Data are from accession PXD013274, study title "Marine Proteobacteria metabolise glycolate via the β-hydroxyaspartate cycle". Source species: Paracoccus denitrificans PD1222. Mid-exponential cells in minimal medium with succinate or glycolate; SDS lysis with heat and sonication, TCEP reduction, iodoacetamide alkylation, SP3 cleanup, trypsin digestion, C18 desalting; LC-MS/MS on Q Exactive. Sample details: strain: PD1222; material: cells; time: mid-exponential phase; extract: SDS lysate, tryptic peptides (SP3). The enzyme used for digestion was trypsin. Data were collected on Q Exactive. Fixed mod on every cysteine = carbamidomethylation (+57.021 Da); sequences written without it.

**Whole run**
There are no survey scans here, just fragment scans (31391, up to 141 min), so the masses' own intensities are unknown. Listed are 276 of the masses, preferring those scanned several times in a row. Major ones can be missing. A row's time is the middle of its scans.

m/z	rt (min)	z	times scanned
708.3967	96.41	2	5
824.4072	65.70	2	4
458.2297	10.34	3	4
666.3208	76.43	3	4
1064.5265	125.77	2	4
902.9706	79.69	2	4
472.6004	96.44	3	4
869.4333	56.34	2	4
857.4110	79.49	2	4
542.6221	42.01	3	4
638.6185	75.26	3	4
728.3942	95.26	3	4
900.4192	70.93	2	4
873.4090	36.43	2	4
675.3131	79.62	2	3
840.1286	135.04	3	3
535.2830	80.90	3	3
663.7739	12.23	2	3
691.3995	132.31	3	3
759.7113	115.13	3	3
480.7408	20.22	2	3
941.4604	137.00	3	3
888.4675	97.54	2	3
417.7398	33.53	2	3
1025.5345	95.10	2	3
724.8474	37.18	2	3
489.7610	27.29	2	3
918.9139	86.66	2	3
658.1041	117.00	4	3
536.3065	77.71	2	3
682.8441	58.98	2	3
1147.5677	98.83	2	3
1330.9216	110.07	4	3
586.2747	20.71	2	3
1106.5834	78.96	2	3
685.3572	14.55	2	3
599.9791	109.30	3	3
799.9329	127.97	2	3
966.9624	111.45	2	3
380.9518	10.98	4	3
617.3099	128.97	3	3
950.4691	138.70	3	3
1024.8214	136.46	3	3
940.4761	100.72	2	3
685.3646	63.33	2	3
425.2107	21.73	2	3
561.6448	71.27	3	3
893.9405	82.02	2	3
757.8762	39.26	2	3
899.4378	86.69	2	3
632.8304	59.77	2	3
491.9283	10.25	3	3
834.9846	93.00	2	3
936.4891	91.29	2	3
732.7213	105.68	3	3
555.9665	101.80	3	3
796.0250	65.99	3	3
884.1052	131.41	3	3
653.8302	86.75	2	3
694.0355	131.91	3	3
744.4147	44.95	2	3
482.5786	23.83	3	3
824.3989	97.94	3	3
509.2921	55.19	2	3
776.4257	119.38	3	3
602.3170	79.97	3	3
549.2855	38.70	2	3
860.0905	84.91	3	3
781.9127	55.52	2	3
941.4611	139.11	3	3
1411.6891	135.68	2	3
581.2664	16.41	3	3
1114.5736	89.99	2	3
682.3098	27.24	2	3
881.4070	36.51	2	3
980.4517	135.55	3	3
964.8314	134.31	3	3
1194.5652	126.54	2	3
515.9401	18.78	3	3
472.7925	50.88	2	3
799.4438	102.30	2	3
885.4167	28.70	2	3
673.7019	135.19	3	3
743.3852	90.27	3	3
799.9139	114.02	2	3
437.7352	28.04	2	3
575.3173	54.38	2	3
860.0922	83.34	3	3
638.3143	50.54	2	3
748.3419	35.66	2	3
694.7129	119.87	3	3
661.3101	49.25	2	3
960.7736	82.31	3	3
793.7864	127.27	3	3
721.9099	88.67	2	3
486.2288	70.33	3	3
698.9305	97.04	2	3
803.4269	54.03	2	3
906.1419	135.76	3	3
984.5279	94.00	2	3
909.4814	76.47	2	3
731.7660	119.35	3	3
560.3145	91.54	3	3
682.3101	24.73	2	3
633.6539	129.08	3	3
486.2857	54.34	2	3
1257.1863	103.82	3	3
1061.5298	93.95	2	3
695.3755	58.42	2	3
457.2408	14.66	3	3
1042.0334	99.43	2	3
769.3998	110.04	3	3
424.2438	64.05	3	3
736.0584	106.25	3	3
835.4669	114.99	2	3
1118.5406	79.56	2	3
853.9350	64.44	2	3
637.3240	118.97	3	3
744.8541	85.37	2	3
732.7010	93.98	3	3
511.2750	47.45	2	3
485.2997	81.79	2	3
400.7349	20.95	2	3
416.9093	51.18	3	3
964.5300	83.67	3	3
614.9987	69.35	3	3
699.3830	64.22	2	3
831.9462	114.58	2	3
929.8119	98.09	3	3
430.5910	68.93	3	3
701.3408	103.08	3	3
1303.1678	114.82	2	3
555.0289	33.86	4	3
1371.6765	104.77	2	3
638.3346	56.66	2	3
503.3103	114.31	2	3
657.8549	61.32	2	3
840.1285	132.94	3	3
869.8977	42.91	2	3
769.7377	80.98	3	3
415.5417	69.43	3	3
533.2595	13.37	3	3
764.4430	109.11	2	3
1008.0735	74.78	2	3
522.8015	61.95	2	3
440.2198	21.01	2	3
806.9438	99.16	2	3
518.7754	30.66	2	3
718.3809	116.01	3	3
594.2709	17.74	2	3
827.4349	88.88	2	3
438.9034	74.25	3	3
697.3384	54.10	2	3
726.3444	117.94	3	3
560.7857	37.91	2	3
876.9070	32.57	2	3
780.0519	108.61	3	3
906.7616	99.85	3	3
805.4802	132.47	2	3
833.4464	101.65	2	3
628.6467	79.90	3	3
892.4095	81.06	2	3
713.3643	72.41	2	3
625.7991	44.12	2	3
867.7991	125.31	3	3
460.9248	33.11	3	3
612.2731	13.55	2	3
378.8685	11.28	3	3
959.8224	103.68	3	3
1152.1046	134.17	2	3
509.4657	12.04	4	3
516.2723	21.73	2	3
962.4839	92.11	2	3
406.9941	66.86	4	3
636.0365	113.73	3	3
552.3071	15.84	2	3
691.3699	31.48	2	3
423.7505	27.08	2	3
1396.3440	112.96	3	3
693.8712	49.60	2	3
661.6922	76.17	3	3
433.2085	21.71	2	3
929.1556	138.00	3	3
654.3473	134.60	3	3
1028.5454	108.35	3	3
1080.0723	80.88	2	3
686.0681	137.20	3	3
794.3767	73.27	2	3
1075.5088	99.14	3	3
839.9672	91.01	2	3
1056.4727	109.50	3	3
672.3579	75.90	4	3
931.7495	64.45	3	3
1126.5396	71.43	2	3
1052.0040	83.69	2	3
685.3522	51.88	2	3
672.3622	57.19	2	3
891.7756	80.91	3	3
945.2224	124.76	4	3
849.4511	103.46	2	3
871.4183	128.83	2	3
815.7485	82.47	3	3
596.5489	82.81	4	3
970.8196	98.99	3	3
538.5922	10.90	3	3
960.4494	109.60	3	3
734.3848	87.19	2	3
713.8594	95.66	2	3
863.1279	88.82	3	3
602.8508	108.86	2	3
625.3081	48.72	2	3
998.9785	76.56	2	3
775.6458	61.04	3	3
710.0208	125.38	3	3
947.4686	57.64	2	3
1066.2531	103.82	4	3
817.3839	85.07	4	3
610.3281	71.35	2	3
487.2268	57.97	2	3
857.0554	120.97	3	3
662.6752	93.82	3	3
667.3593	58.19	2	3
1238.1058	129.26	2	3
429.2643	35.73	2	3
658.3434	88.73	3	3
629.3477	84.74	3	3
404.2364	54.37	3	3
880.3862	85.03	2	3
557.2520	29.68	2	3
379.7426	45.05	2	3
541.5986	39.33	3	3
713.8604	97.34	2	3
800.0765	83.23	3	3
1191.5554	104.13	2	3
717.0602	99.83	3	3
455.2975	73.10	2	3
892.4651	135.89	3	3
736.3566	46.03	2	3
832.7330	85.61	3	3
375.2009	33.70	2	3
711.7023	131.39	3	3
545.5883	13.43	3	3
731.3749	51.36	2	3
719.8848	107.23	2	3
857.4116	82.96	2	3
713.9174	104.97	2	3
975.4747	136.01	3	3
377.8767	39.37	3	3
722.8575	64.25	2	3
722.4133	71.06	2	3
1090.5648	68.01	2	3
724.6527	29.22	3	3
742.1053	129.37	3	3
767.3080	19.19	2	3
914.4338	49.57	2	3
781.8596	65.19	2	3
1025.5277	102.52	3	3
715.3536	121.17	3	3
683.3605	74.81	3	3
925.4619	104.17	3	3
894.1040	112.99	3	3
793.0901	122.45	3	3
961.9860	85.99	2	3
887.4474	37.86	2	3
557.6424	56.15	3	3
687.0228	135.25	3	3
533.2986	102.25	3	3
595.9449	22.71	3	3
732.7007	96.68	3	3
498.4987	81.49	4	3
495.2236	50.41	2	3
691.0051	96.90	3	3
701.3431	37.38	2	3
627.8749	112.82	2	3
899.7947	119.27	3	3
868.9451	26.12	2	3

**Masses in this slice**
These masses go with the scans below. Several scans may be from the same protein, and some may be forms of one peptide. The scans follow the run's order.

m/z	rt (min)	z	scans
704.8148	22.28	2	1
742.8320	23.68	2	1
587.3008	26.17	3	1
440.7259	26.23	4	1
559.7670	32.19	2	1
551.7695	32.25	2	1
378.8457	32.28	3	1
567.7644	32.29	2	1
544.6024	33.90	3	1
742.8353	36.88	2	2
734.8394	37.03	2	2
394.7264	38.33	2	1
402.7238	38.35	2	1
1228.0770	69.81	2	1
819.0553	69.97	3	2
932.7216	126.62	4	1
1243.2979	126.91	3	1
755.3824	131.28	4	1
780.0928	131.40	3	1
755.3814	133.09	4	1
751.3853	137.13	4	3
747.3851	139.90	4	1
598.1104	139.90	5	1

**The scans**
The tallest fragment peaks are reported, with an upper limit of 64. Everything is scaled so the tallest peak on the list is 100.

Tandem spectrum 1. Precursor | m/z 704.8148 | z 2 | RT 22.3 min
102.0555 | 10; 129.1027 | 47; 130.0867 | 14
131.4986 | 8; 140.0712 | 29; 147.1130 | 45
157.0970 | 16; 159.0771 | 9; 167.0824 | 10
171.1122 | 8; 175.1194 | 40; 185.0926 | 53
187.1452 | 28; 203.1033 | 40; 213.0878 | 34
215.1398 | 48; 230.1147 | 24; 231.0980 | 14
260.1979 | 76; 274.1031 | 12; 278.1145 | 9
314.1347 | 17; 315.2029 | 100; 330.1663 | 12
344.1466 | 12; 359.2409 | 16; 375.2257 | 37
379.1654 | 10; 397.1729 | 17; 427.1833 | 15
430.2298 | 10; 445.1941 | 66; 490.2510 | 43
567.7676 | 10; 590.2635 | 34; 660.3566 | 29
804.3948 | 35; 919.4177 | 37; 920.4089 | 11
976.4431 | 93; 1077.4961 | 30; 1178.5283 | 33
Interpreted peaks: 147.11 -> y(1), 315.20 -> y(3), 430.23 -> y(4), 590.26 -> y(5), 804.39 -> y(7), 919.42 -> y(8), 976.44 -> y(9), 1077.50 -> y(10), 1178.53 -> y(11), 231.10 -> b(2), 129.10 -> y(1)-18, 130.09 -> y(1)-17, 213.09 -> b(2)-18, 314.13 -> b(3)-18, 102.06 -> a(1), 203.10 -> a(2), 159.08 -> internal TG, 187.15 -> internal TL-28, 215.14 -> internal TL, 274.10 -> internal TGD, 330.17 -> internal DTL
Putative peptide: ETTTGDTLCDPAK
Reliability: 99%
Protein: Elongation factor G (fusA, A1B023)

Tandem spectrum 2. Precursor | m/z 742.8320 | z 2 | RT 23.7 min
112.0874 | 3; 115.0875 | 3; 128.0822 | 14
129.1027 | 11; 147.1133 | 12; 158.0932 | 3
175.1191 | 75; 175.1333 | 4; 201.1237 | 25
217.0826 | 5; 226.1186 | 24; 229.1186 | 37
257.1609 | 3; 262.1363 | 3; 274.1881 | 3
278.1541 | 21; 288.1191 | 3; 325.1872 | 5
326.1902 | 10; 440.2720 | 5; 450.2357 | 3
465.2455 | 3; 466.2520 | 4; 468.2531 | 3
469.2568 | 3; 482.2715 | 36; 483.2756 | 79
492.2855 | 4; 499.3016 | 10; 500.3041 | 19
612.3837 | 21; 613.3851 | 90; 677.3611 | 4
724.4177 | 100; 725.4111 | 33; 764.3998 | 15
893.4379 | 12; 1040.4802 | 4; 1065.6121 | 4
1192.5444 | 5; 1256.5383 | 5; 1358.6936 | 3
Interpreted peaks: 147.11 -> y(1), 278.15 -> y(2), 492.29 -> y(4), 677.36 -> y(6), 764.40 -> y(7), 893.44 -> y(8), 1040.48 -> y(9), 1256.54 -> y(11), 229.12 -> b(2), 129.10 -> y(1)-18, 201.12 -> a(2)
Putative peptide: VETDM[Oxidation]ESGQTIMK
Reliability: 99%
Protein: Elongation factor G (fusA, A1B023)

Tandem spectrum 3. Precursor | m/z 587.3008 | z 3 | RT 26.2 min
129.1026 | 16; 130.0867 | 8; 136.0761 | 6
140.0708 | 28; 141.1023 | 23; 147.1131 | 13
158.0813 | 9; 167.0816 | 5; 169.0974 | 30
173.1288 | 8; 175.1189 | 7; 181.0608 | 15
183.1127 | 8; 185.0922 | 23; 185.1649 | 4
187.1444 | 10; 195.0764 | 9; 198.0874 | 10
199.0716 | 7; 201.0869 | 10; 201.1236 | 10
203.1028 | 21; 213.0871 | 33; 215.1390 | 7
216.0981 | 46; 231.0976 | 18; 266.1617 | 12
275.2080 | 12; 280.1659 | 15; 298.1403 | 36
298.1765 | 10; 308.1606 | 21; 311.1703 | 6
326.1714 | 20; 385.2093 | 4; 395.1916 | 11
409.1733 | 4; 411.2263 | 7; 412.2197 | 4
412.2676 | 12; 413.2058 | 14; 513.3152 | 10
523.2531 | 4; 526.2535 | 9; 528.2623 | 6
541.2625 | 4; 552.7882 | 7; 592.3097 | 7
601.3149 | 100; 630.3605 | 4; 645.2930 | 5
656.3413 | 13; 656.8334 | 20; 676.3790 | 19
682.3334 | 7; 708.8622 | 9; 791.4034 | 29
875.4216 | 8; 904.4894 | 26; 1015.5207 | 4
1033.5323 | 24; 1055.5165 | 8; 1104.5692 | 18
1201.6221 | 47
Interpreted peaks: 147.11 -> y(1), 275.21 -> y(2), 412.27 -> y(3), 513.32 -> y(4), 676.38 -> y(5), 791.40 -> y(6), 904.49 -> y(7), 1033.53 -> y(8), 1104.57 -> y(9), 552.79 -> y(9)^2, 1201.62 -> y(10), 601.31 -> y(10)^2, 708.86 -> y(12)^2, 231.10 -> b(2), 129.10 -> y(1)-18, 130.09 -> y(1)-17, 1015.52 -> y(8)-18, 592.31 -> y(10)-18^2, 656.34 -> y(11)-18^2, 656.83 -> y(11)-17^2, 213.09 -> b(2)-18, 326.17 -> b(3)-18, 413.21 -> b(4)-18, 541.26 -> b(5)-18, 203.10 -> a(2), 141.10 -> internal PA-28, 169.10 -> internal PA, 173.13 -> internal IS-28, 183.11 -> internal IS-18, 187.14 -> internal TI-28, 198.09 -> internal SQ-18, 201.09 -> internal AE, 201.12 -> internal IS, 215.14 -> internal TI, 216.10 -> internal SQ, 266.16 -> internal HK, 298.14 -> internal PAE, 411.23 -> internal PAEI, 526.25 -> internal PAEID, 136.08 -> immonium Y
Putative peptide: ETISQPAEIDYTHKK
Reliability: 99%
Protein: Elongation factor G (fusA, A1B023)

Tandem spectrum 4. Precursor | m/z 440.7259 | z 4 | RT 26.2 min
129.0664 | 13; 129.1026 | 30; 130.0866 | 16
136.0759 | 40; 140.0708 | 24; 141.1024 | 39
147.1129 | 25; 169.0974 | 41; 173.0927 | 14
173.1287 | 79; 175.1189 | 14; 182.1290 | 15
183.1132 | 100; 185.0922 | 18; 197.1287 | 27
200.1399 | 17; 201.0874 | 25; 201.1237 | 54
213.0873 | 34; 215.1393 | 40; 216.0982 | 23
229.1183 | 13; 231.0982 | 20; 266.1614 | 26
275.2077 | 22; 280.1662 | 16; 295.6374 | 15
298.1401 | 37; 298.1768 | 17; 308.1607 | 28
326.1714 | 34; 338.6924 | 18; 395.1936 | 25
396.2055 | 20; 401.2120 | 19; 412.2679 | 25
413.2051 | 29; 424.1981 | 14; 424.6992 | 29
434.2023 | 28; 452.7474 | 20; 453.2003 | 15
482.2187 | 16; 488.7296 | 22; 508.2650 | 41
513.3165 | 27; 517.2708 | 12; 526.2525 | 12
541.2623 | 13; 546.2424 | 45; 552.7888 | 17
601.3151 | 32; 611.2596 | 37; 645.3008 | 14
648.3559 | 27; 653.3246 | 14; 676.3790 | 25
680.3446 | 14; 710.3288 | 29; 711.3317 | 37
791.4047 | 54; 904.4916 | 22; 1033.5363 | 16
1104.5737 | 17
The same neutral mass as scan 3, in a different charge state and at about the same time. The peaks in common include scan 3's y(4), y(5), y(6), y(7), y(8), y(9), y(9)^2 and y(10)^2.
Interpreted peaks: 147.11 -> y(1), 275.21 -> y(2), 412.27 -> y(3), 513.32 -> y(4), 676.38 -> y(5), 338.69 -> y(5)^2, 791.40 -> y(6), 396.21 -> y(6)^2, 904.49 -> y(7), 452.75 -> y(7)^2, 1033.54 -> y(8), 517.27 -> y(8)^2, 1104.57 -> y(9), 552.79 -> y(9)^2, 601.32 -> y(10)^2, 401.21 -> y(10)^3, 231.10 -> b(2), 129.10 -> y(1)-18, 130.09 -> y(1)-17, 508.27 -> y(8)-18^2, 213.09 -> b(2)-18, 326.17 -> b(3)-18, 413.21 -> b(4)-18, 541.26 -> b(5)-18, 710.33 -> b(7)-17, 298.14 -> internal PAE, 526.25 -> internal PAEID, 136.08 -> immonium Y
Putative peptide: ETISQPAEIDYTHKK
Reliability: 99%
Protein: Elongation factor G (fusA, A1B023)

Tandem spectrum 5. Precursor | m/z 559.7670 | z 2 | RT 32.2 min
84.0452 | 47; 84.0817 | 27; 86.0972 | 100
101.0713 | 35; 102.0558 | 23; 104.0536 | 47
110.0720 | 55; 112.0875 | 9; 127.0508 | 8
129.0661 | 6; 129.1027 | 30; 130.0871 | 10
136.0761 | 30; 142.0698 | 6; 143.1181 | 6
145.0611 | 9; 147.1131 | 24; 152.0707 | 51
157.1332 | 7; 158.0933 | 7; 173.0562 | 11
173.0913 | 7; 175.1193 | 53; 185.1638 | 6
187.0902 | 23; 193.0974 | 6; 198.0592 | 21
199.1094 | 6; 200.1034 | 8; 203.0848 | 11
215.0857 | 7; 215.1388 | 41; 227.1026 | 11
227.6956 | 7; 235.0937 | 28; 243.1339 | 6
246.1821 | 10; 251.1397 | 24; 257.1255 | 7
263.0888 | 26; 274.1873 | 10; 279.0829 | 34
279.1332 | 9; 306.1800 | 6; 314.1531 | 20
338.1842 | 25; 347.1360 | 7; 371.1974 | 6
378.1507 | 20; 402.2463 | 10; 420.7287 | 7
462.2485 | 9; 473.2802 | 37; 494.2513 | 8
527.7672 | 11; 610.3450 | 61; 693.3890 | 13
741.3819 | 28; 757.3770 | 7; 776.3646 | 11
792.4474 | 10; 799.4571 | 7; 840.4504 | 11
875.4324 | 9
Interpreted peaks: 175.12 -> y(1), 402.25 -> y(3), 473.28 -> y(4), 610.35 -> y(5), 741.38 -> y(6), 371.20 -> y(6)^2, 840.45 -> y(7), 420.73 -> y(7)^2, 494.25 -> y(8)^2, 279.08 -> b(2), 378.15 -> b(3), 158.09 -> y(1)-17, 462.25 -> y(8)-64^2, 215.09 -> b(2)-64, 314.15 -> b(3)-64, 527.77 -> p-64^2, 86.10 -> immonium L/I, 104.05 -> immonium M, 110.07 -> immonium H, 112.09 -> immonium R-17
Putative peptide: MM[Oxidation]VMHAINR
Reliability: 55%
Other candidates: M[Oxidation]MVMHAINR (prob. 45%)
The site of the modification is ambiguous.
Protein: Elongation factor G (fusA, A1B023)

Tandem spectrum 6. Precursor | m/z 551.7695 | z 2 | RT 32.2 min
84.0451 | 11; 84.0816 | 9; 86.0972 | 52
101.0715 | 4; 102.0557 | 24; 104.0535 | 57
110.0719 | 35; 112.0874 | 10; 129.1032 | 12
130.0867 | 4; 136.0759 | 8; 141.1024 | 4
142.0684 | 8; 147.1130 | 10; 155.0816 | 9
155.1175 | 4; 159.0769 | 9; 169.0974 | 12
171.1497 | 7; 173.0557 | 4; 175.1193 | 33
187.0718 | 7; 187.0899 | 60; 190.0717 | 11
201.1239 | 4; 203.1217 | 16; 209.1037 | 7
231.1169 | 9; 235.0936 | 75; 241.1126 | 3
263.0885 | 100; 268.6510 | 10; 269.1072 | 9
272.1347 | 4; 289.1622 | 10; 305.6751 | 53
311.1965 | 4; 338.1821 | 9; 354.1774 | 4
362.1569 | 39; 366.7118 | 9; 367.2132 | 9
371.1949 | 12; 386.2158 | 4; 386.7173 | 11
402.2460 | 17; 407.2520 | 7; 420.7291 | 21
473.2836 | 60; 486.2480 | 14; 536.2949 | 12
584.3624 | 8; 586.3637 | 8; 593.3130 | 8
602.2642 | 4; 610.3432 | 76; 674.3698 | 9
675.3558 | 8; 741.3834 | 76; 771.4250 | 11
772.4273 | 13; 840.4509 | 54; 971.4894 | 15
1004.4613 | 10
Interpreted peaks: 175.12 -> y(1), 289.16 -> y(2), 402.25 -> y(3), 473.28 -> y(4), 610.34 -> y(5), 305.68 -> y(5)^2, 741.38 -> y(6), 371.19 -> y(6)^2, 840.45 -> y(7), 420.73 -> y(7)^2, 971.49 -> y(8), 486.25 -> y(8)^2, 263.09 -> b(2), 362.16 -> b(3), 272.13 -> y(2)-17, 593.31 -> y(5)-17, 235.09 -> a(2), 203.12 -> internal MV-28, 209.10 -> internal HA, 231.12 -> internal MV, 241.11 -> internal MH-28, 269.11 -> internal MH, 86.10 -> immonium L/I, 104.05 -> immonium M, 110.07 -> immonium H, 112.09 -> immonium R-17
Putative peptide: MMVMHAINR
Reliability: 99%
Protein: Elongation factor G (fusA, A1B023)

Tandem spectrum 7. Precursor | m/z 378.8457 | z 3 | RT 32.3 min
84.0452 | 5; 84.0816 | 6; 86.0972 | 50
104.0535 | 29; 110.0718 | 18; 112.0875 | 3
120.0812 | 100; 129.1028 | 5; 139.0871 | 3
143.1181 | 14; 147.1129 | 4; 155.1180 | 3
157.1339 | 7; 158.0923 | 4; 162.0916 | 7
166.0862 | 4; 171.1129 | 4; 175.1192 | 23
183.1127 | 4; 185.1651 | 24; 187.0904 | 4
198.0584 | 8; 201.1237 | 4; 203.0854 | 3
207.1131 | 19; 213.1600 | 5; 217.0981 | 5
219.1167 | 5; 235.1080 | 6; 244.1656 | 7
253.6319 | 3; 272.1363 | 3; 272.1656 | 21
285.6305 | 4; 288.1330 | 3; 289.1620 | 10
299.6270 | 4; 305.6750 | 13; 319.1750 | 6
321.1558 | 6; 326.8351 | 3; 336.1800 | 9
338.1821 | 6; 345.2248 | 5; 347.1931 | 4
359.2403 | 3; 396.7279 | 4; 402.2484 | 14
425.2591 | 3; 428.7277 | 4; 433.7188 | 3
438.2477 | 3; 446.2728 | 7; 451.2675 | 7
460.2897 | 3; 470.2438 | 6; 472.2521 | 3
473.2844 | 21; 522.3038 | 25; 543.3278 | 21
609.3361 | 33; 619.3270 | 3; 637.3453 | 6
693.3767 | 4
Relative to scan 6, the neutral mass is about 31.99 Da heavier. Recurring here: scan 6's y(1), y(2), y(3), y(4) and y(5)^2.
Interpreted peaks: 175.12 -> y(1), 289.16 -> y(2), 402.25 -> y(3), 473.28 -> y(4), 305.68 -> y(5)^2, 428.73 -> y(7)^2, 158.09 -> y(1)-17, 272.14 -> y(2)-17, 693.38 -> y(6)-64, 396.73 -> y(7)-64^2, 86.10 -> immonium L/I, 104.05 -> immonium M, 110.07 -> immonium H, 112.09 -> immonium R-17
Putative peptide: M[Oxidation]MVM[Oxidation]HAINR
Reliability: 55%
Other candidates: MM[Oxidation]VM[Oxidation]HAINR (prob. 40%)
The site of the modification is ambiguous.
Protein: Elongation factor G (fusA, A1B023)

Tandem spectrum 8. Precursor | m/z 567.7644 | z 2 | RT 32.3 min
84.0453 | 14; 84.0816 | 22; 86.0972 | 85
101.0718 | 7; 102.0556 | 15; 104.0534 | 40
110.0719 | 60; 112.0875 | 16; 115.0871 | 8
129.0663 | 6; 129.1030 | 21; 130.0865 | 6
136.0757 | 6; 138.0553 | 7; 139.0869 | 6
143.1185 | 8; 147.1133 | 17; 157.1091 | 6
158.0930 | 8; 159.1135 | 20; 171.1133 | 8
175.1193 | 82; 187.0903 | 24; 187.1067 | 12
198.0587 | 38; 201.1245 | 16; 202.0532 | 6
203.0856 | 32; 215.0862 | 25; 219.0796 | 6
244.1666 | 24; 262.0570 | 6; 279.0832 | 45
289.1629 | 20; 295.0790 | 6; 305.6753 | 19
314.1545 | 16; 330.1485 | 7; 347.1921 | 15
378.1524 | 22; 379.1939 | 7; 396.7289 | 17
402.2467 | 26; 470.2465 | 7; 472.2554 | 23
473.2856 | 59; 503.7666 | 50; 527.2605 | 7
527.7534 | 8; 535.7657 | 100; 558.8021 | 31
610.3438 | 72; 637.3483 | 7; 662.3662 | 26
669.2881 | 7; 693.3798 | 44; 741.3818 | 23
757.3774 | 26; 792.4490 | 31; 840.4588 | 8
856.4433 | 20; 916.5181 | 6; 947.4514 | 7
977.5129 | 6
Interpreted peaks: 175.12 -> y(1), 289.16 -> y(2), 402.25 -> y(3), 473.29 -> y(4), 610.34 -> y(5), 305.68 -> y(5)^2, 757.38 -> y(6), 379.19 -> y(6)^2, 856.44 -> y(7), 279.08 -> b(2), 378.15 -> b(3), 157.11 -> y(1)-18, 158.09 -> y(1)-17, 693.38 -> y(6)-64, 347.19 -> y(6)-64^2, 792.45 -> y(7)-64, 215.09 -> b(2)-64, 314.15 -> b(3)-64, 669.29 -> b(6)-64, 535.77 -> p-64^2, 86.10 -> immonium L/I, 104.05 -> immonium M, 110.07 -> immonium H, 112.09 -> immonium R-17
Putative peptide: M[Oxidation]MVM[Oxidation]HAINR
Reliability: 50%
Other candidates: MM[Oxidation]VM[Oxidation]HAINR (prob. 50%)
The site of the modification is ambiguous.
Protein: Elongation factor G (fusA, A1B023)

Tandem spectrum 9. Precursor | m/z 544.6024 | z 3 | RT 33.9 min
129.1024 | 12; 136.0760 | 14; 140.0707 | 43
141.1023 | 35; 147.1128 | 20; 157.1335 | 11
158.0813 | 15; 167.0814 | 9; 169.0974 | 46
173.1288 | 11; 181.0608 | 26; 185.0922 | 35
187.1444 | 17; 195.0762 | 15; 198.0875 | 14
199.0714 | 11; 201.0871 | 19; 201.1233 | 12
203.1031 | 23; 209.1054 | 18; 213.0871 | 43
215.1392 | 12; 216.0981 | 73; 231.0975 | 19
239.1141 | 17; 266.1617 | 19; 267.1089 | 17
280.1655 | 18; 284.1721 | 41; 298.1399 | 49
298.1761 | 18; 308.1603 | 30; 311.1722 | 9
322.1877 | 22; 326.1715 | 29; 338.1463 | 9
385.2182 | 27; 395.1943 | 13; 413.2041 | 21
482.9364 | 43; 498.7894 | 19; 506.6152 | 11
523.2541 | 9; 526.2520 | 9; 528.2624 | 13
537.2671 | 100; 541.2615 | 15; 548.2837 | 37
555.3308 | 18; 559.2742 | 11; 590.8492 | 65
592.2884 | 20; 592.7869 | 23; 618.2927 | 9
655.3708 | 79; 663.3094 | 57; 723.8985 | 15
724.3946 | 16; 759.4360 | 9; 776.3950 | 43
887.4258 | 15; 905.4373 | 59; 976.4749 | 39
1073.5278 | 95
Against scan 4, this peptide measures about 128.09 Da lighter. Recurring here: that scan's b(2) and y(1). Shifted by that mass: that scan's y(3) to 284.17 (y(2) here), y(4) to 385.22 (y(3) here), y(5) to 548.28 (y(4) here), y(6) to 663.31 (y(5) here), y(7) to 776.40 (y(6) here).
Interpreted peaks: 147.11 -> y(1), 284.17 -> y(2), 385.22 -> y(3), 548.28 -> y(4), 663.31 -> y(5), 776.40 -> y(6), 905.44 -> y(7), 976.47 -> y(8), 1073.53 -> y(9), 537.27 -> y(9)^2, 231.10 -> b(2), 559.27 -> b(5), 129.10 -> y(1)-18, 266.16 -> y(2)-18, 887.43 -> y(7)-18, 528.26 -> y(9)-18^2, 592.29 -> y(10)-18^2, 592.79 -> y(10)-17^2, 213.09 -> b(2)-18, 326.17 -> b(3)-18, 413.20 -> b(4)-18, 541.26 -> b(5)-18, 203.10 -> a(2), 141.10 -> internal PA-28, 169.10 -> internal PA, 173.13 -> internal IS-28, 187.14 -> internal TI-28, 198.09 -> internal SQ-18, 201.09 -> internal AE, 201.12 -> internal IS, 215.14 -> internal TI, 216.10 -> internal SQ, 239.11 -> internal TH, 298.14 -> internal PAE, 526.25 -> internal PAEID, 136.08 -> immonium Y
Putative peptide: ETISQPAEIDYTHK
Reliability: 99%
Protein: Elongation factor G (fusA, A1B023)

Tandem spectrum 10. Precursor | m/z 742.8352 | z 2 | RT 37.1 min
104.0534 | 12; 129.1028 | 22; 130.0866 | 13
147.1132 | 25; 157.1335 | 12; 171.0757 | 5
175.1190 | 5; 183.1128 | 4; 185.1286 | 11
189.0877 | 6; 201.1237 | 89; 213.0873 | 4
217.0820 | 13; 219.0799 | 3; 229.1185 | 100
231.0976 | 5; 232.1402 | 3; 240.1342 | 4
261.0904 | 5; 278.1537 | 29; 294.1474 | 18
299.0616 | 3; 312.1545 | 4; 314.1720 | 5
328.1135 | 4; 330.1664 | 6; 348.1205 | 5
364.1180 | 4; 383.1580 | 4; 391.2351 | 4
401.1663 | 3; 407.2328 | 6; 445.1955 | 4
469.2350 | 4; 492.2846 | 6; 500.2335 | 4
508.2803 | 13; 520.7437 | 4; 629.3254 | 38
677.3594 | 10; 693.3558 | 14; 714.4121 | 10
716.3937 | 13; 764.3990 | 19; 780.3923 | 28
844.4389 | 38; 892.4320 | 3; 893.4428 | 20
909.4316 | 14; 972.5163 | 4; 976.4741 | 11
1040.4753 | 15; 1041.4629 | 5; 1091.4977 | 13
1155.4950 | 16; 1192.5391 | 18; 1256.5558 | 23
The same precursor as scan 2, but 13 min later. The peaks in common include scan 2's y(1), y(2), y(4), y(6), y(7), y(8), y(9) and y(11).
Interpreted peaks: 147.11 -> y(1), 278.15 -> y(2), 391.24 -> y(3), 492.28 -> y(4), 677.36 -> y(6), 764.40 -> y(7), 893.44 -> y(8), 1040.48 -> y(9), 520.74 -> y(9)^2, 1155.50 -> y(10), 1256.56 -> y(11), 229.12 -> b(2), 330.17 -> b(3), 445.20 -> b(4), 129.10 -> y(1)-18, 130.09 -> y(1)-17, 976.47 -> y(9)-64, 1091.50 -> y(10)-64, 312.15 -> b(3)-18, 201.12 -> a(2), 189.09 -> internal TD-28, 213.09 -> internal ET-18, 217.08 -> internal TD, 231.10 -> internal ET, 364.12 -> internal TDM[Oxidation], 104.05 -> immonium M
Putative peptide: VETDM[Oxidation]ESGQTIMK
Reliability: 60%
Other candidates: VETDMESGQTIM[Oxidation]K (prob. 40%)
The site of the modification is ambiguous.
Protein: Elongation factor G (fusA, A1B023)

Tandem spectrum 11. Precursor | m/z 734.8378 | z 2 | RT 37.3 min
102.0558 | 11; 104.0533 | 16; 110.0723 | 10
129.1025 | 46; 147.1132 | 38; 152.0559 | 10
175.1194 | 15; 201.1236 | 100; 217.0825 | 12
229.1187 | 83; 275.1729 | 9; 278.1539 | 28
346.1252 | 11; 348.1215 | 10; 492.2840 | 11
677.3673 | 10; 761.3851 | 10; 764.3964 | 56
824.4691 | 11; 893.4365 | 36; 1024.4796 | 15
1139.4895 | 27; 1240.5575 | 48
Against scan 2, this peptide measures about 15.99 Da lighter. Shared peaks include scan 2's b(2), y(1), y(2), y(4), y(6), y(7) and y(8). Moved by the same mass: that scan's y(9) to 1024.48, y(11) to 1240.56.
Interpreted peaks: 147.11 -> y(1), 278.15 -> y(2), 492.28 -> y(4), 677.37 -> y(6), 764.40 -> y(7), 893.44 -> y(8), 1024.48 -> y(9), 1240.56 -> y(11), 229.12 -> b(2), 129.10 -> y(1)-18, 201.12 -> a(2), 217.08 -> internal TD, 346.13 -> internal ETD, 348.12 -> internal TDM, 102.06 -> immonium E, 104.05 -> immonium M
Putative peptide: VETDMESGQTIMK
Reliability: 99%
Protein: Elongation factor G (fusA, A1B023)

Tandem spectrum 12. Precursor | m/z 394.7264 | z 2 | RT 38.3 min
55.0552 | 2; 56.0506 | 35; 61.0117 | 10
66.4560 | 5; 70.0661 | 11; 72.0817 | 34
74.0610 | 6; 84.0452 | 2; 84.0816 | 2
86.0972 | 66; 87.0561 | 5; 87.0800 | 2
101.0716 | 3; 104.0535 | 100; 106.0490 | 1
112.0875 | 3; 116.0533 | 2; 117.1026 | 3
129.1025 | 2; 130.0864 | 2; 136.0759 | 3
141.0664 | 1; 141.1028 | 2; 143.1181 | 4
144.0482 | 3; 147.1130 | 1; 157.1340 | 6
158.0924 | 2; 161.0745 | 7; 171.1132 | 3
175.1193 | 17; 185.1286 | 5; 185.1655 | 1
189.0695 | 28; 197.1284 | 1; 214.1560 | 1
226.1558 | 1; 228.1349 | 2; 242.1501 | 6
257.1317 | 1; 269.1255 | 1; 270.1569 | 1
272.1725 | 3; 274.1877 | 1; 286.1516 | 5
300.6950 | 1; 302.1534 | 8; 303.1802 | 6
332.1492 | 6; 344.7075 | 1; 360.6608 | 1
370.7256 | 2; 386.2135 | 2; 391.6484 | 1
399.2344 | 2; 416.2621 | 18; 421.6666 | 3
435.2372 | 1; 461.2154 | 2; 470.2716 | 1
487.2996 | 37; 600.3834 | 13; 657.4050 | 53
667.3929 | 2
Interpreted peaks: 175.12 -> y(1), 303.18 -> y(2), 416.26 -> y(3), 487.30 -> y(4), 600.38 -> y(5), 300.70 -> y(5)^2, 657.41 -> y(6), 189.07 -> b(2), 302.15 -> b(3), 158.09 -> y(1)-17, 286.15 -> y(2)-17, 399.23 -> y(3)-17, 470.27 -> y(4)-17, 161.07 -> a(2), 386.21 -> p-17^2, 143.12 -> internal GL-28, 157.13 -> internal LA-28, 171.11 -> internal GL, 185.13 -> internal LA, 214.16 -> internal LQ-28, 242.15 -> internal LQ, 84.05 -> immonium Q-17, 86.10 -> immonium L/I, 101.07 -> immonium Q, 104.05 -> immonium M, 112.09 -> immonium R-17
Putative peptide: MGLALQR
Reliability: 99%
Protein: Elongation factor G (fusA, A1B023)

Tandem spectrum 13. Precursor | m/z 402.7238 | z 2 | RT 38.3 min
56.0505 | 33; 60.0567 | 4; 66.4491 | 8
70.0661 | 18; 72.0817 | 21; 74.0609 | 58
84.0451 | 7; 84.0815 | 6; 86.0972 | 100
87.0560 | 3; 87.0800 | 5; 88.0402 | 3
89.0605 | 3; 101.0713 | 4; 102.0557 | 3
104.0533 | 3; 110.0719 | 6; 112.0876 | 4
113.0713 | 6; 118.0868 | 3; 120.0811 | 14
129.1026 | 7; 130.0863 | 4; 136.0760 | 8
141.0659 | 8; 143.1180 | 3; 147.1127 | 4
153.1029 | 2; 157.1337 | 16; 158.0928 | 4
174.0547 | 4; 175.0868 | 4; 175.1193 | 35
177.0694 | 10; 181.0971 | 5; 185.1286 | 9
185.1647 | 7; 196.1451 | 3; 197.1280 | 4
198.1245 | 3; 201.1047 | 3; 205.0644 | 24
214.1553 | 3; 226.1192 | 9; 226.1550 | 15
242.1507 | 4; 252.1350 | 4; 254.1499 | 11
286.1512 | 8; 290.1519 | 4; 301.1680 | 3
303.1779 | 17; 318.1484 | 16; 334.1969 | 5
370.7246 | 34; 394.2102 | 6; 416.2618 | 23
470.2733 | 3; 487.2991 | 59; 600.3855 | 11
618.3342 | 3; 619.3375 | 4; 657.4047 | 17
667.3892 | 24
Compared with scan 12, the neutral mass is about 15.99 Da heavier. Shared peaks include scan 12's y(1), y(2), y(3), y(4), y(5) and y(6). Moved by the same mass: scan 12's b(2) to 205.06, b(3) to 318.15.
Interpreted peaks: 175.12 -> y(1), 303.18 -> y(2), 416.26 -> y(3), 487.30 -> y(4), 600.39 -> y(5), 657.40 -> y(6), 205.06 -> b(2), 318.15 -> b(3), 158.09 -> y(1)-17, 286.15 -> y(2)-17, 470.27 -> y(4)-17, 141.07 -> b(2)-64, 254.15 -> b(3)-64, 177.07 -> a(2), 290.15 -> a(3), 370.72 -> p-64^2, 394.21 -> p-17^2, 157.13 -> internal LA-28, 185.13 -> internal LA, 214.16 -> internal LQ-28, 242.15 -> internal LQ, 84.05 -> immonium Q-17, 86.10 -> immonium L/I, 101.07 -> immonium Q, 104.05 -> immonium M, 112.09 -> immonium R-17
Putative peptide: M[Oxidation]GLALQR
Reliability: 99%
Protein: Elongation factor G (fusA, A1B023)

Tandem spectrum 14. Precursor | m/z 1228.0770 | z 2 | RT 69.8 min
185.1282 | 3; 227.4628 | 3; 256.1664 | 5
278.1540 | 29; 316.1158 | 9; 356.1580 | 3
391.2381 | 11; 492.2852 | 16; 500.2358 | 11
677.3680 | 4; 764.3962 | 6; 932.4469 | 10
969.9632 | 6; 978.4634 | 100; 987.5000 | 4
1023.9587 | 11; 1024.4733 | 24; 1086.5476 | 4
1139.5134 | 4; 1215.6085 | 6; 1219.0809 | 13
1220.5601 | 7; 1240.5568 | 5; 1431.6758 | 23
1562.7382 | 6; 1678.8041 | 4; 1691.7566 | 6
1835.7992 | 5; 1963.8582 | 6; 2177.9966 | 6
Relative to scan 11, this peptide measures about 986.48 Da heavier. Shared peaks include scan 11's y(2), y(4), y(6), y(7), y(9) and y(11). Shifted by that mass: that scan's b(2) to 1215.61 (b(11) here).
Interpreted peaks: 278.15 -> y(2), 391.24 -> y(3), 492.29 -> y(4), 677.37 -> y(6), 764.40 -> y(7), 1024.47 -> y(9), 1139.51 -> y(10), 1240.56 -> y(11), 978.46 -> y(17)^2, 185.13 -> b(2), 256.17 -> b(3), 500.24 -> b(5), 987.50 -> b(9), 1086.55 -> b(10), 1215.61 -> b(11), 1431.68 -> b(13), 1562.74 -> b(14), 1691.76 -> b(15), 1835.80 -> b(17), 1963.86 -> b(18), 2178.00 -> b(20), 969.96 -> y(17)-17^2, 1023.96 -> b(19)-18^2, 1219.08 -> p-18^2, 316.12 -> internal AED
Putative peptide: LAAEDPSFRVETDMESGQTIMK
Reliability: 99%
Protein: Elongation factor G (fusA, A1B023)

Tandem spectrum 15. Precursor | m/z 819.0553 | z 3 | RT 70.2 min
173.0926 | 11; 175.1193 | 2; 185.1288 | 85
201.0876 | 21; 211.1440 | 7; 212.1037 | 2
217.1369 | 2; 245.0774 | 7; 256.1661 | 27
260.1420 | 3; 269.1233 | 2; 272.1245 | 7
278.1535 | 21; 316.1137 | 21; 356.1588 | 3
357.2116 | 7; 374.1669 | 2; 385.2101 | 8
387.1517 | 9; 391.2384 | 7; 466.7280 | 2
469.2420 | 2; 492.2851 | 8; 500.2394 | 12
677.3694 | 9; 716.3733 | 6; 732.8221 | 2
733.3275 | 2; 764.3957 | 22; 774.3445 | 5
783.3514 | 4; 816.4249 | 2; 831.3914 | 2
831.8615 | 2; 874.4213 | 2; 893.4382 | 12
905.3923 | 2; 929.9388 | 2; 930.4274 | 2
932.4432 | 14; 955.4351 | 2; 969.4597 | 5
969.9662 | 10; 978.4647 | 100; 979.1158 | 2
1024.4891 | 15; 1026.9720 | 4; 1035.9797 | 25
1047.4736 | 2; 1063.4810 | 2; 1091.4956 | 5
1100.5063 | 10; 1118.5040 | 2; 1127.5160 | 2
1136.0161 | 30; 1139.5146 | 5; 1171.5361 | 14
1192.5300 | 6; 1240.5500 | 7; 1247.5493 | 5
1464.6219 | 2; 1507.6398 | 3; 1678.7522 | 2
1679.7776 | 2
The same neutral mass as scan 14, in a different charge state and at about the same time. The peaks in common include scan 14's y(3), y(4), y(6), y(7), y(9), y(10), y(11) and y(17)^2.
Interpreted peaks: 278.15 -> y(2), 391.24 -> y(3), 492.29 -> y(4), 677.37 -> y(6), 764.40 -> y(7), 893.44 -> y(8), 1024.49 -> y(9), 1139.51 -> y(10), 1240.55 -> y(11), 929.94 -> y(16)^2, 978.46 -> y(17)^2, 1035.98 -> y(18)^2, 1100.51 -> y(19)^2, 1136.02 -> y(20)^2, 1171.54 -> y(21)^2, 185.13 -> b(2), 256.17 -> b(3), 385.21 -> b(4), 500.24 -> b(5), 831.39 -> b(8), 260.14 -> y(2)-18, 969.97 -> y(17)-17^2, 1026.97 -> y(18)-18^2, 1091.50 -> y(19)-18^2, 1127.52 -> y(20)-17^2, 357.21 -> a(4), 173.09 -> internal AE-28, 201.09 -> internal AE, 245.08 -> internal ED, 272.12 -> internal AAE, 316.11 -> internal AED, 374.17 -> internal SGQT, 387.15 -> internal AAED, 716.37 -> internal PSFRVE
Putative peptide: LAAEDPSFRVETDMESGQTIMK
Reliability: 99%
Protein: Elongation factor G (fusA, A1B023)

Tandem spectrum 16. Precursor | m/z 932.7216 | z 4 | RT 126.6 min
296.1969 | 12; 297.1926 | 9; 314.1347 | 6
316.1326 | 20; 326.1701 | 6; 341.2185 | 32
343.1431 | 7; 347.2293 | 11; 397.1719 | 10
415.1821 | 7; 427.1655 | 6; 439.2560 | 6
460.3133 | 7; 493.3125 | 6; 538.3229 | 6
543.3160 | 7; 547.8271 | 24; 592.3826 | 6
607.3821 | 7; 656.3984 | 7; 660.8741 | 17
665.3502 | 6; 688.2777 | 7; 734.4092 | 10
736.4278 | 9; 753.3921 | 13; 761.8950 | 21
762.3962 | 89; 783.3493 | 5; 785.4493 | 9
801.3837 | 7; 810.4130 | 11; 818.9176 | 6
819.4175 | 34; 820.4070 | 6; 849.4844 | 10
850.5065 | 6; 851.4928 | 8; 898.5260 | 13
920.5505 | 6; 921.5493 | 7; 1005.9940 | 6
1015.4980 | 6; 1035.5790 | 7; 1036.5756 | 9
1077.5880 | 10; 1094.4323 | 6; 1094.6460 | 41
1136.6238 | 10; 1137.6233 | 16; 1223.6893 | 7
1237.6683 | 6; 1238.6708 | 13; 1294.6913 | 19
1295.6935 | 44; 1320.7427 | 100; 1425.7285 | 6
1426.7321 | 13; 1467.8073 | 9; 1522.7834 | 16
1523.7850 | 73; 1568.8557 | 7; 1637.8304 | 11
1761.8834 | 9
Interpreted peaks: 543.32 -> y(5), 656.40 -> y(6), 898.53 -> y(8), 1094.65 -> y(10), 547.83 -> y(10)^2, 1223.69 -> y(11), 1320.74 -> y(12), 660.87 -> y(12)^2, 1467.81 -> y(13), 734.41 -> y(13)^2, 1568.86 -> y(14), 1094.43 -> b(10), 314.13 -> b(3)-18, 415.18 -> b(4)-18, 688.28 -> b(7)-18, 1005.99 -> b(19)-18^2, 296.20 -> internal PVV, 297.19 -> internal PAK, 326.17 -> internal EPV, 439.26 -> internal EPVI, 493.31 -> internal PAKPV, 538.32 -> internal PVVLE, 592.38 -> internal PAKPVV, 665.35 -> internal PEPVIE
Putative peptide: ETTTGDTLCDPAKPVVLETMTFPEPVIEIAVEPK
Reliability: 90%
Protein: Elongation factor G (fusA, A1B023)
Further peaks fit a co-eluting peptide: ILNPMGTTDAIEFLISK (2+, m/z 932.00): 341.22 -> b(3), 347.23 -> y(3), 460.31 -> y(4), 607.38 -> y(5), 736.43 -> y(6), 920.55 -> y(8), 1035.58 -> y(9), 1136.62 -> y(10), 1237.67 -> y(11), 1294.69 -> y(12), 1425.73 -> y(13), 1522.78 -> y(14)

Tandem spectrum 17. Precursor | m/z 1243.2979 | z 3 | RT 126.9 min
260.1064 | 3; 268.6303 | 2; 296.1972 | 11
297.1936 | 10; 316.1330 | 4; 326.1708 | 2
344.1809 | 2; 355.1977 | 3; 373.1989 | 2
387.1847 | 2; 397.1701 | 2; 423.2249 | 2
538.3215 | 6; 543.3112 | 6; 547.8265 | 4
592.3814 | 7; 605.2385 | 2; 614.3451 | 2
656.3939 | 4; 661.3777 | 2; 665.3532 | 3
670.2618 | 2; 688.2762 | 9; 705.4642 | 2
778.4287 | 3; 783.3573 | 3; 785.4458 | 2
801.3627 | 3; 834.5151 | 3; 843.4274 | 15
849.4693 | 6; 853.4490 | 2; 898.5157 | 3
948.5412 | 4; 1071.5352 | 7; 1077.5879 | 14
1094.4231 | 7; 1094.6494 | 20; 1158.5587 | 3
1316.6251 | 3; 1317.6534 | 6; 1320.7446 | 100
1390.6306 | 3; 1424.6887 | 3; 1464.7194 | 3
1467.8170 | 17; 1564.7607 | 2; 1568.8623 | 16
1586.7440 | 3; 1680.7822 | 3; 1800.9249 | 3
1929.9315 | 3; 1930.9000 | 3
The same neutral mass as scan 16, at another charge and at about the same time. The peaks in common include scan 16's y(5), y(6), y(8), y(10), y(10)^2, y(12), y(13) and y(14).
Interpreted peaks: 543.31 -> y(5), 656.39 -> y(6), 785.45 -> y(7), 898.52 -> y(8), 1094.65 -> y(10), 547.83 -> y(10)^2, 1320.74 -> y(12), 1467.82 -> y(13), 1568.86 -> y(14), 1800.92 -> y(16), 605.24 -> b(6), 1094.42 -> b(10), 1390.63 -> b(13), 1586.74 -> b(15), 355.20 -> y(3)-18, 688.28 -> b(7)-18, 801.36 -> b(8)-18, 296.20 -> internal PVV, 297.19 -> internal PAK, 326.17 -> internal EPV, 344.18 -> internal LET, 387.18 -> internal GDTL, 423.22 -> internal PEPV, 538.32 -> internal PVVLE, 592.38 -> internal PAKPVV, 665.35 -> internal PEPVIE
Putative peptide: ETTTGDTLCDPAKPVVLETMTFPEPVIEIAVEPK
Reliability: 90%
Protein: Elongation factor G (fusA, A1B023)

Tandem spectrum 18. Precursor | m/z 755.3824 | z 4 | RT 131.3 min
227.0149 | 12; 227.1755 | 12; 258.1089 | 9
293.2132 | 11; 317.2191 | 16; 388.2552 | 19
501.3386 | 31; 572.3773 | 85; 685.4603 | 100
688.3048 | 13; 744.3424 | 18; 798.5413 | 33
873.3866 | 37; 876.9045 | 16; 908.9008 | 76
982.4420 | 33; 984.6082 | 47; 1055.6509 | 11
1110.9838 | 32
Interpreted peaks: 317.22 -> y(3), 388.26 -> y(4), 501.34 -> y(5), 572.38 -> y(6), 685.46 -> y(7), 798.54 -> y(8), 984.61 -> y(10), 1055.65 -> y(11), 744.34 -> b(12)^2, 873.39 -> b(14)^2, 908.90 -> b(15)^2, 982.44 -> b(16)^2, 1110.98 -> b(19)^2, 227.18 -> internal II, 258.11 -> internal AGE
Putative peptide: MM[Oxidation]VM[Oxidation]HAINREEIEEAFAGEIIALAGLK
Reliability: 35%
Other candidates: M[Oxidation]M[Oxidation]VMHAINREEIEEAFAGEIIALAGLK (prob. 25%); M[Oxidation]MVM[Oxidation]HAINREEIEEAFAGEIIALAGLK (prob. 25%)
The site of the modification is ambiguous.
Protein: Elongation factor G (fusA, A1B023)

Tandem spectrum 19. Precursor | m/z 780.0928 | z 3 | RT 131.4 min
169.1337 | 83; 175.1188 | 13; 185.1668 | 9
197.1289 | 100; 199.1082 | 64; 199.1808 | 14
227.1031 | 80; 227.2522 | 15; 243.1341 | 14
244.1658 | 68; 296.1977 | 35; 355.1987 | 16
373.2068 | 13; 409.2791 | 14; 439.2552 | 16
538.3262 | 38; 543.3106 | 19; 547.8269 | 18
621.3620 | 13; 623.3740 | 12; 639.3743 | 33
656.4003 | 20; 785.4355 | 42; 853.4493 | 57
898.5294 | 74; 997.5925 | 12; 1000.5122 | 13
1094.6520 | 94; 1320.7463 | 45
Relative to scan 16, this peptide measures about 1389.60 Da lighter. The peaks in common include that scan's y(5), y(6), y(8), y(10), y(10)^2 and y(12).
Interpreted peaks: 244.17 -> y(2), 373.21 -> y(3), 543.31 -> y(5), 656.40 -> y(6), 785.44 -> y(7), 898.53 -> y(8), 997.59 -> y(9), 1094.65 -> y(10), 547.83 -> y(10)^2, 1320.75 -> y(12), 197.13 -> b(2), 296.20 -> b(3), 409.28 -> b(4), 538.33 -> b(5), 639.37 -> b(6), 355.20 -> y(3)-18, 621.36 -> b(6)-18, 853.45 -> b(8)-18, 1000.51 -> b(9)-18, 169.13 -> a(2), 199.11 -> internal PE-28, 227.10 -> internal PE, 243.13 -> internal LE, 439.26 -> internal EPVI, 623.37 -> internal PVIEIA
Putative peptide: PVVLETMTFPEPVIEIAVEPK
Reliability: 99%
Protein: Elongation factor G (fusA, A1B023)

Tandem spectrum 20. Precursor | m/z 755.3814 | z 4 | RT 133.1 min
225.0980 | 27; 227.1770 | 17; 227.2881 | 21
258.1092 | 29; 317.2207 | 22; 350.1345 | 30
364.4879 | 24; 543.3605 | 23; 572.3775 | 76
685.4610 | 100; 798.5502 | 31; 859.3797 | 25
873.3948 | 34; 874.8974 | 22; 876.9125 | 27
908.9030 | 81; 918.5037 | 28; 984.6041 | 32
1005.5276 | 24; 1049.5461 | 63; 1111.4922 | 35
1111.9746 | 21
Interpreted peaks: 317.22 -> y(3), 572.38 -> y(6), 685.46 -> y(7), 798.55 -> y(8), 984.60 -> y(10), 873.39 -> b(14)^2, 908.90 -> b(15)^2, 227.18 -> internal II, 258.11 -> internal AGE
Putative peptide: M[Oxidation]M[Oxidation]VMHAINREEIEEAFAGEIIALAGLK
Reliability: 30%
Other candidates: M[Oxidation]MVM[Oxidation]HAINREEIEEAFAGEIIALAGLK (prob. 30%); MM[Oxidation]VM[Oxidation]HAINREEIEEAFAGEIIALAGLK (prob. 25%)
The site of the modification is ambiguous.
Protein: Elongation factor G (fusA, A1B023)

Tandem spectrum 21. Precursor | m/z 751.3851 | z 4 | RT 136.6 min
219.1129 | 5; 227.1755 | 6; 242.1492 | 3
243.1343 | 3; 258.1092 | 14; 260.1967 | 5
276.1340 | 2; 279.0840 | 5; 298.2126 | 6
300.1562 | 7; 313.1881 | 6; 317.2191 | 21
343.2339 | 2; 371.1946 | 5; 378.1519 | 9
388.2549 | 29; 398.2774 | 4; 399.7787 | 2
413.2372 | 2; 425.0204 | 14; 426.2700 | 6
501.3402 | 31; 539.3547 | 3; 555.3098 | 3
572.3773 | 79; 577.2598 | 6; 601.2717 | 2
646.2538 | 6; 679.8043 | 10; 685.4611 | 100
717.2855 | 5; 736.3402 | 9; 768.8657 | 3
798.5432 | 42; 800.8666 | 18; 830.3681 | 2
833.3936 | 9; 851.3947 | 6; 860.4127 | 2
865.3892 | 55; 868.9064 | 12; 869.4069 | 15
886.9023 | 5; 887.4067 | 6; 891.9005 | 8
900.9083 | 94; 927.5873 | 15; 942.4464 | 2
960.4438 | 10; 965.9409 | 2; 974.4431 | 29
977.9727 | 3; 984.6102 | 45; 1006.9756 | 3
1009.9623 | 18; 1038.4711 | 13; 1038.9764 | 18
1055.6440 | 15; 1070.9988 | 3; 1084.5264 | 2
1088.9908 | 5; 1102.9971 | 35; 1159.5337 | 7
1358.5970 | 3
Interpreted peaks: 260.20 -> y(2), 317.22 -> y(3), 388.25 -> y(4), 501.34 -> y(5), 572.38 -> y(6), 685.46 -> y(7), 343.23 -> y(7)^2, 798.54 -> y(8), 399.78 -> y(8)^2, 927.59 -> y(9), 984.61 -> y(10), 1055.64 -> y(11), 279.08 -> b(2), 378.15 -> b(3), 646.25 -> b(5), 717.29 -> b(6), 830.37 -> b(7), 1358.60 -> b(11), 679.80 -> b(11)^2, 736.34 -> b(12)^2, 800.87 -> b(13)^2, 865.39 -> b(14)^2, 577.26 -> b(14)^3, 900.91 -> b(15)^2, 974.44 -> b(16)^2, 1009.96 -> b(17)^2, 1038.47 -> b(18)^2, 1103.00 -> b(19)^2, 1159.53 -> b(20)^2, 891.90 -> b(15)-18^2, 219.11 -> internal AF, 227.18 -> internal II, 242.15 -> internal LAG, 243.13 -> internal EI, 258.11 -> internal AGE, 276.13 -> internal FAG, 298.21 -> internal IIA, 300.16 -> internal GEI, 313.19 -> internal ALAG, 371.19 -> internal AGEI, 413.24 -> internal GEII, 1038.98 -> b(18)^2 iso1
Putative peptide: MM[Oxidation]VMHAINREEIEEAFAGEIIALAGLK
Reliability: 65%
Other candidates: M[Oxidation]MVMHAINREEIEEAFAGEIIALAGLK (prob. 35%)
The site of the modification is ambiguous.
Protein: Elongation factor G (fusA, A1B023)

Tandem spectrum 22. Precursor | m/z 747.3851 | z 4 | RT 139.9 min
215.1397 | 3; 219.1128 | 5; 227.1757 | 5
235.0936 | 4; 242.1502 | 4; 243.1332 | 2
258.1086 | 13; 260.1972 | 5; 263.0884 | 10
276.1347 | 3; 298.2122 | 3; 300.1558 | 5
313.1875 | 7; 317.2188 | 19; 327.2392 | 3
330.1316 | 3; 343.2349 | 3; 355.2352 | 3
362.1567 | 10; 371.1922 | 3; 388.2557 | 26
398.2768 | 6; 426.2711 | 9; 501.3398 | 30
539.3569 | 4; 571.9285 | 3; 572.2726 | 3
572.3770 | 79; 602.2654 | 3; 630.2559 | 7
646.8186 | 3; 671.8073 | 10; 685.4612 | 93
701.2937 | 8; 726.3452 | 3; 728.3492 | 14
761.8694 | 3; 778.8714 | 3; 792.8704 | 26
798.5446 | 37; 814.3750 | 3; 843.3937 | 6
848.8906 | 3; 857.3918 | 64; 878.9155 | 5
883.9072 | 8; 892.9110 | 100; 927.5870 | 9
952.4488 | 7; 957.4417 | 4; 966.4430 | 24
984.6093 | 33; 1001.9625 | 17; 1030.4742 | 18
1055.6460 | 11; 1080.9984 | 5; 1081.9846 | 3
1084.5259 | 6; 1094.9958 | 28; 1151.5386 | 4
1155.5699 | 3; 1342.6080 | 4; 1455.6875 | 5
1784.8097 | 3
Interpreted peaks: 260.20 -> y(2), 317.22 -> y(3), 388.26 -> y(4), 501.34 -> y(5), 572.38 -> y(6), 685.46 -> y(7), 343.23 -> y(7)^2, 798.54 -> y(8), 927.59 -> y(9), 984.61 -> y(10), 1055.65 -> y(11), 263.09 -> b(2), 362.16 -> b(3), 630.26 -> b(5), 701.29 -> b(6), 814.38 -> b(7), 1084.53 -> b(9), 1342.61 -> b(11), 671.81 -> b(11)^2, 1455.69 -> b(12), 728.35 -> b(12)^2, 792.87 -> b(13)^2, 857.39 -> b(14)^2, 571.93 -> b(14)^3, 1784.81 -> b(15), 892.91 -> b(15)^2, 966.44 -> b(16)^2, 1001.96 -> b(17)^2, 1030.47 -> b(18)^2, 1095.00 -> b(19)^2, 1151.54 -> b(20)^2, 883.91 -> b(15)-18^2, 957.44 -> b(16)-18^2, 235.09 -> a(2), 602.27 -> a(5), 215.14 -> internal EI-28, 219.11 -> internal AF, 227.18 -> internal II, 242.15 -> internal LAG, 243.13 -> internal EI, 258.11 -> internal AGE, 276.13 -> internal FAG, 298.21 -> internal IIA, 300.16 -> internal GEI, 313.19 -> internal ALAG, 330.13 -> internal EEA, 355.24 -> internal LAGL, 371.19 -> internal AGEI
Putative peptide: MMVMHAINREEIEEAFAGEIIALAGLK
Reliability: 99%
Protein: Elongation factor G (fusA, A1B023)

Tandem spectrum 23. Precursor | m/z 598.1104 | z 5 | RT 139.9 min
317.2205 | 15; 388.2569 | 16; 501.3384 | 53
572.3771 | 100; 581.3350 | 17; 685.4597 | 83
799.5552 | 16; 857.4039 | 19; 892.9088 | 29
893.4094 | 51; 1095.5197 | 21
The same neutral mass as scan 22, at another charge and at about the same time. Recurring here: that scan's b(14)^2, b(15)^2, y(3), y(4), y(5), y(6) and y(7).
Interpreted peaks: 317.22 -> y(3), 388.26 -> y(4), 501.34 -> y(5), 572.38 -> y(6), 685.46 -> y(7), 857.40 -> b(14)^2, 892.91 -> b(15)^2, 893.41 -> b(15)^2 iso1
Putative peptide: MMVMHAINREEIEEAFAGEIIALAGLK
Reliability: 90%
Protein: Elongation factor G (fusA, A1B023)

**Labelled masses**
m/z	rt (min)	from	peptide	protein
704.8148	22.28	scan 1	ETTTGDTLCDPAK	fusA
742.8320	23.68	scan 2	VETDM[Oxidation]ESGQTIMK	fusA
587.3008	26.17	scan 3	ETISQPAEIDYTHKK	fusA
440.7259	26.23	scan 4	ETISQPAEIDYTHKK	fusA
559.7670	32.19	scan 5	MM[Oxidation]VMHAINR (site uncertain)	fusA
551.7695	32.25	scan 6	MMVMHAINR	fusA
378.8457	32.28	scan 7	M[Oxidation]MVM[Oxidation]HAINR (site uncertain)	fusA
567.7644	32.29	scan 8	M[Oxidation]MVM[Oxidation]HAINR (site uncertain)	fusA
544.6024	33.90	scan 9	ETISQPAEIDYTHK	fusA
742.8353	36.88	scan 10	VETDM[Oxidation]ESGQTIMK (site uncertain)	fusA
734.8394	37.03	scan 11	VETDMESGQTIMK	fusA
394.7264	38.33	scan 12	MGLALQR	fusA
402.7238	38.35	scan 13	M[Oxidation]GLALQR	fusA
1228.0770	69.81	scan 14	LAAEDPSFRVETDMESGQTIMK	fusA
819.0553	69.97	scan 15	LAAEDPSFRVETDMESGQTIMK	fusA
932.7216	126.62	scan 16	ETTTGDTLCDPAKPVVLETMTFPEPVIEIAVEPK	fusA
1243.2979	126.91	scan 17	ETTTGDTLCDPAKPVVLETMTFPEPVIEIAVEPK	fusA
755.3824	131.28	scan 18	MM[Oxidation]VM[Oxidation]HAINREEIEEAFAGEIIALAGLK (site uncertain)	fusA
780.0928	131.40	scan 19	PVVLETMTFPEPVIEIAVEPK	fusA
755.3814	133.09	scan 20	M[Oxidation]M[Oxidation]VMHAINREEIEEAFAGEIIALAGLK (site uncertain)	fusA
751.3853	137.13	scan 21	MM[Oxidation]VMHAINREEIEEAFAGEIIALAGLK (site uncertain)	fusA
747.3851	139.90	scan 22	MMVMHAINREEIEEAFAGEIIALAGLK	fusA
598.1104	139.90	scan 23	MMVMHAINREEIEEAFAGEIIALAGLK	fusA

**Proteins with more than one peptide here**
- Scans 1, 2, 3, 4, 5, 6, 7, 8, 9, 10, 11, 12, 13, 14, 15, 16, 17, 18, 19, 20, 21, 22 and 23: 10 peptides of Elongation factor G (fusA, A1B023). These scans cover residues 371-431, 439-467 and 500-514 of its 707 residues.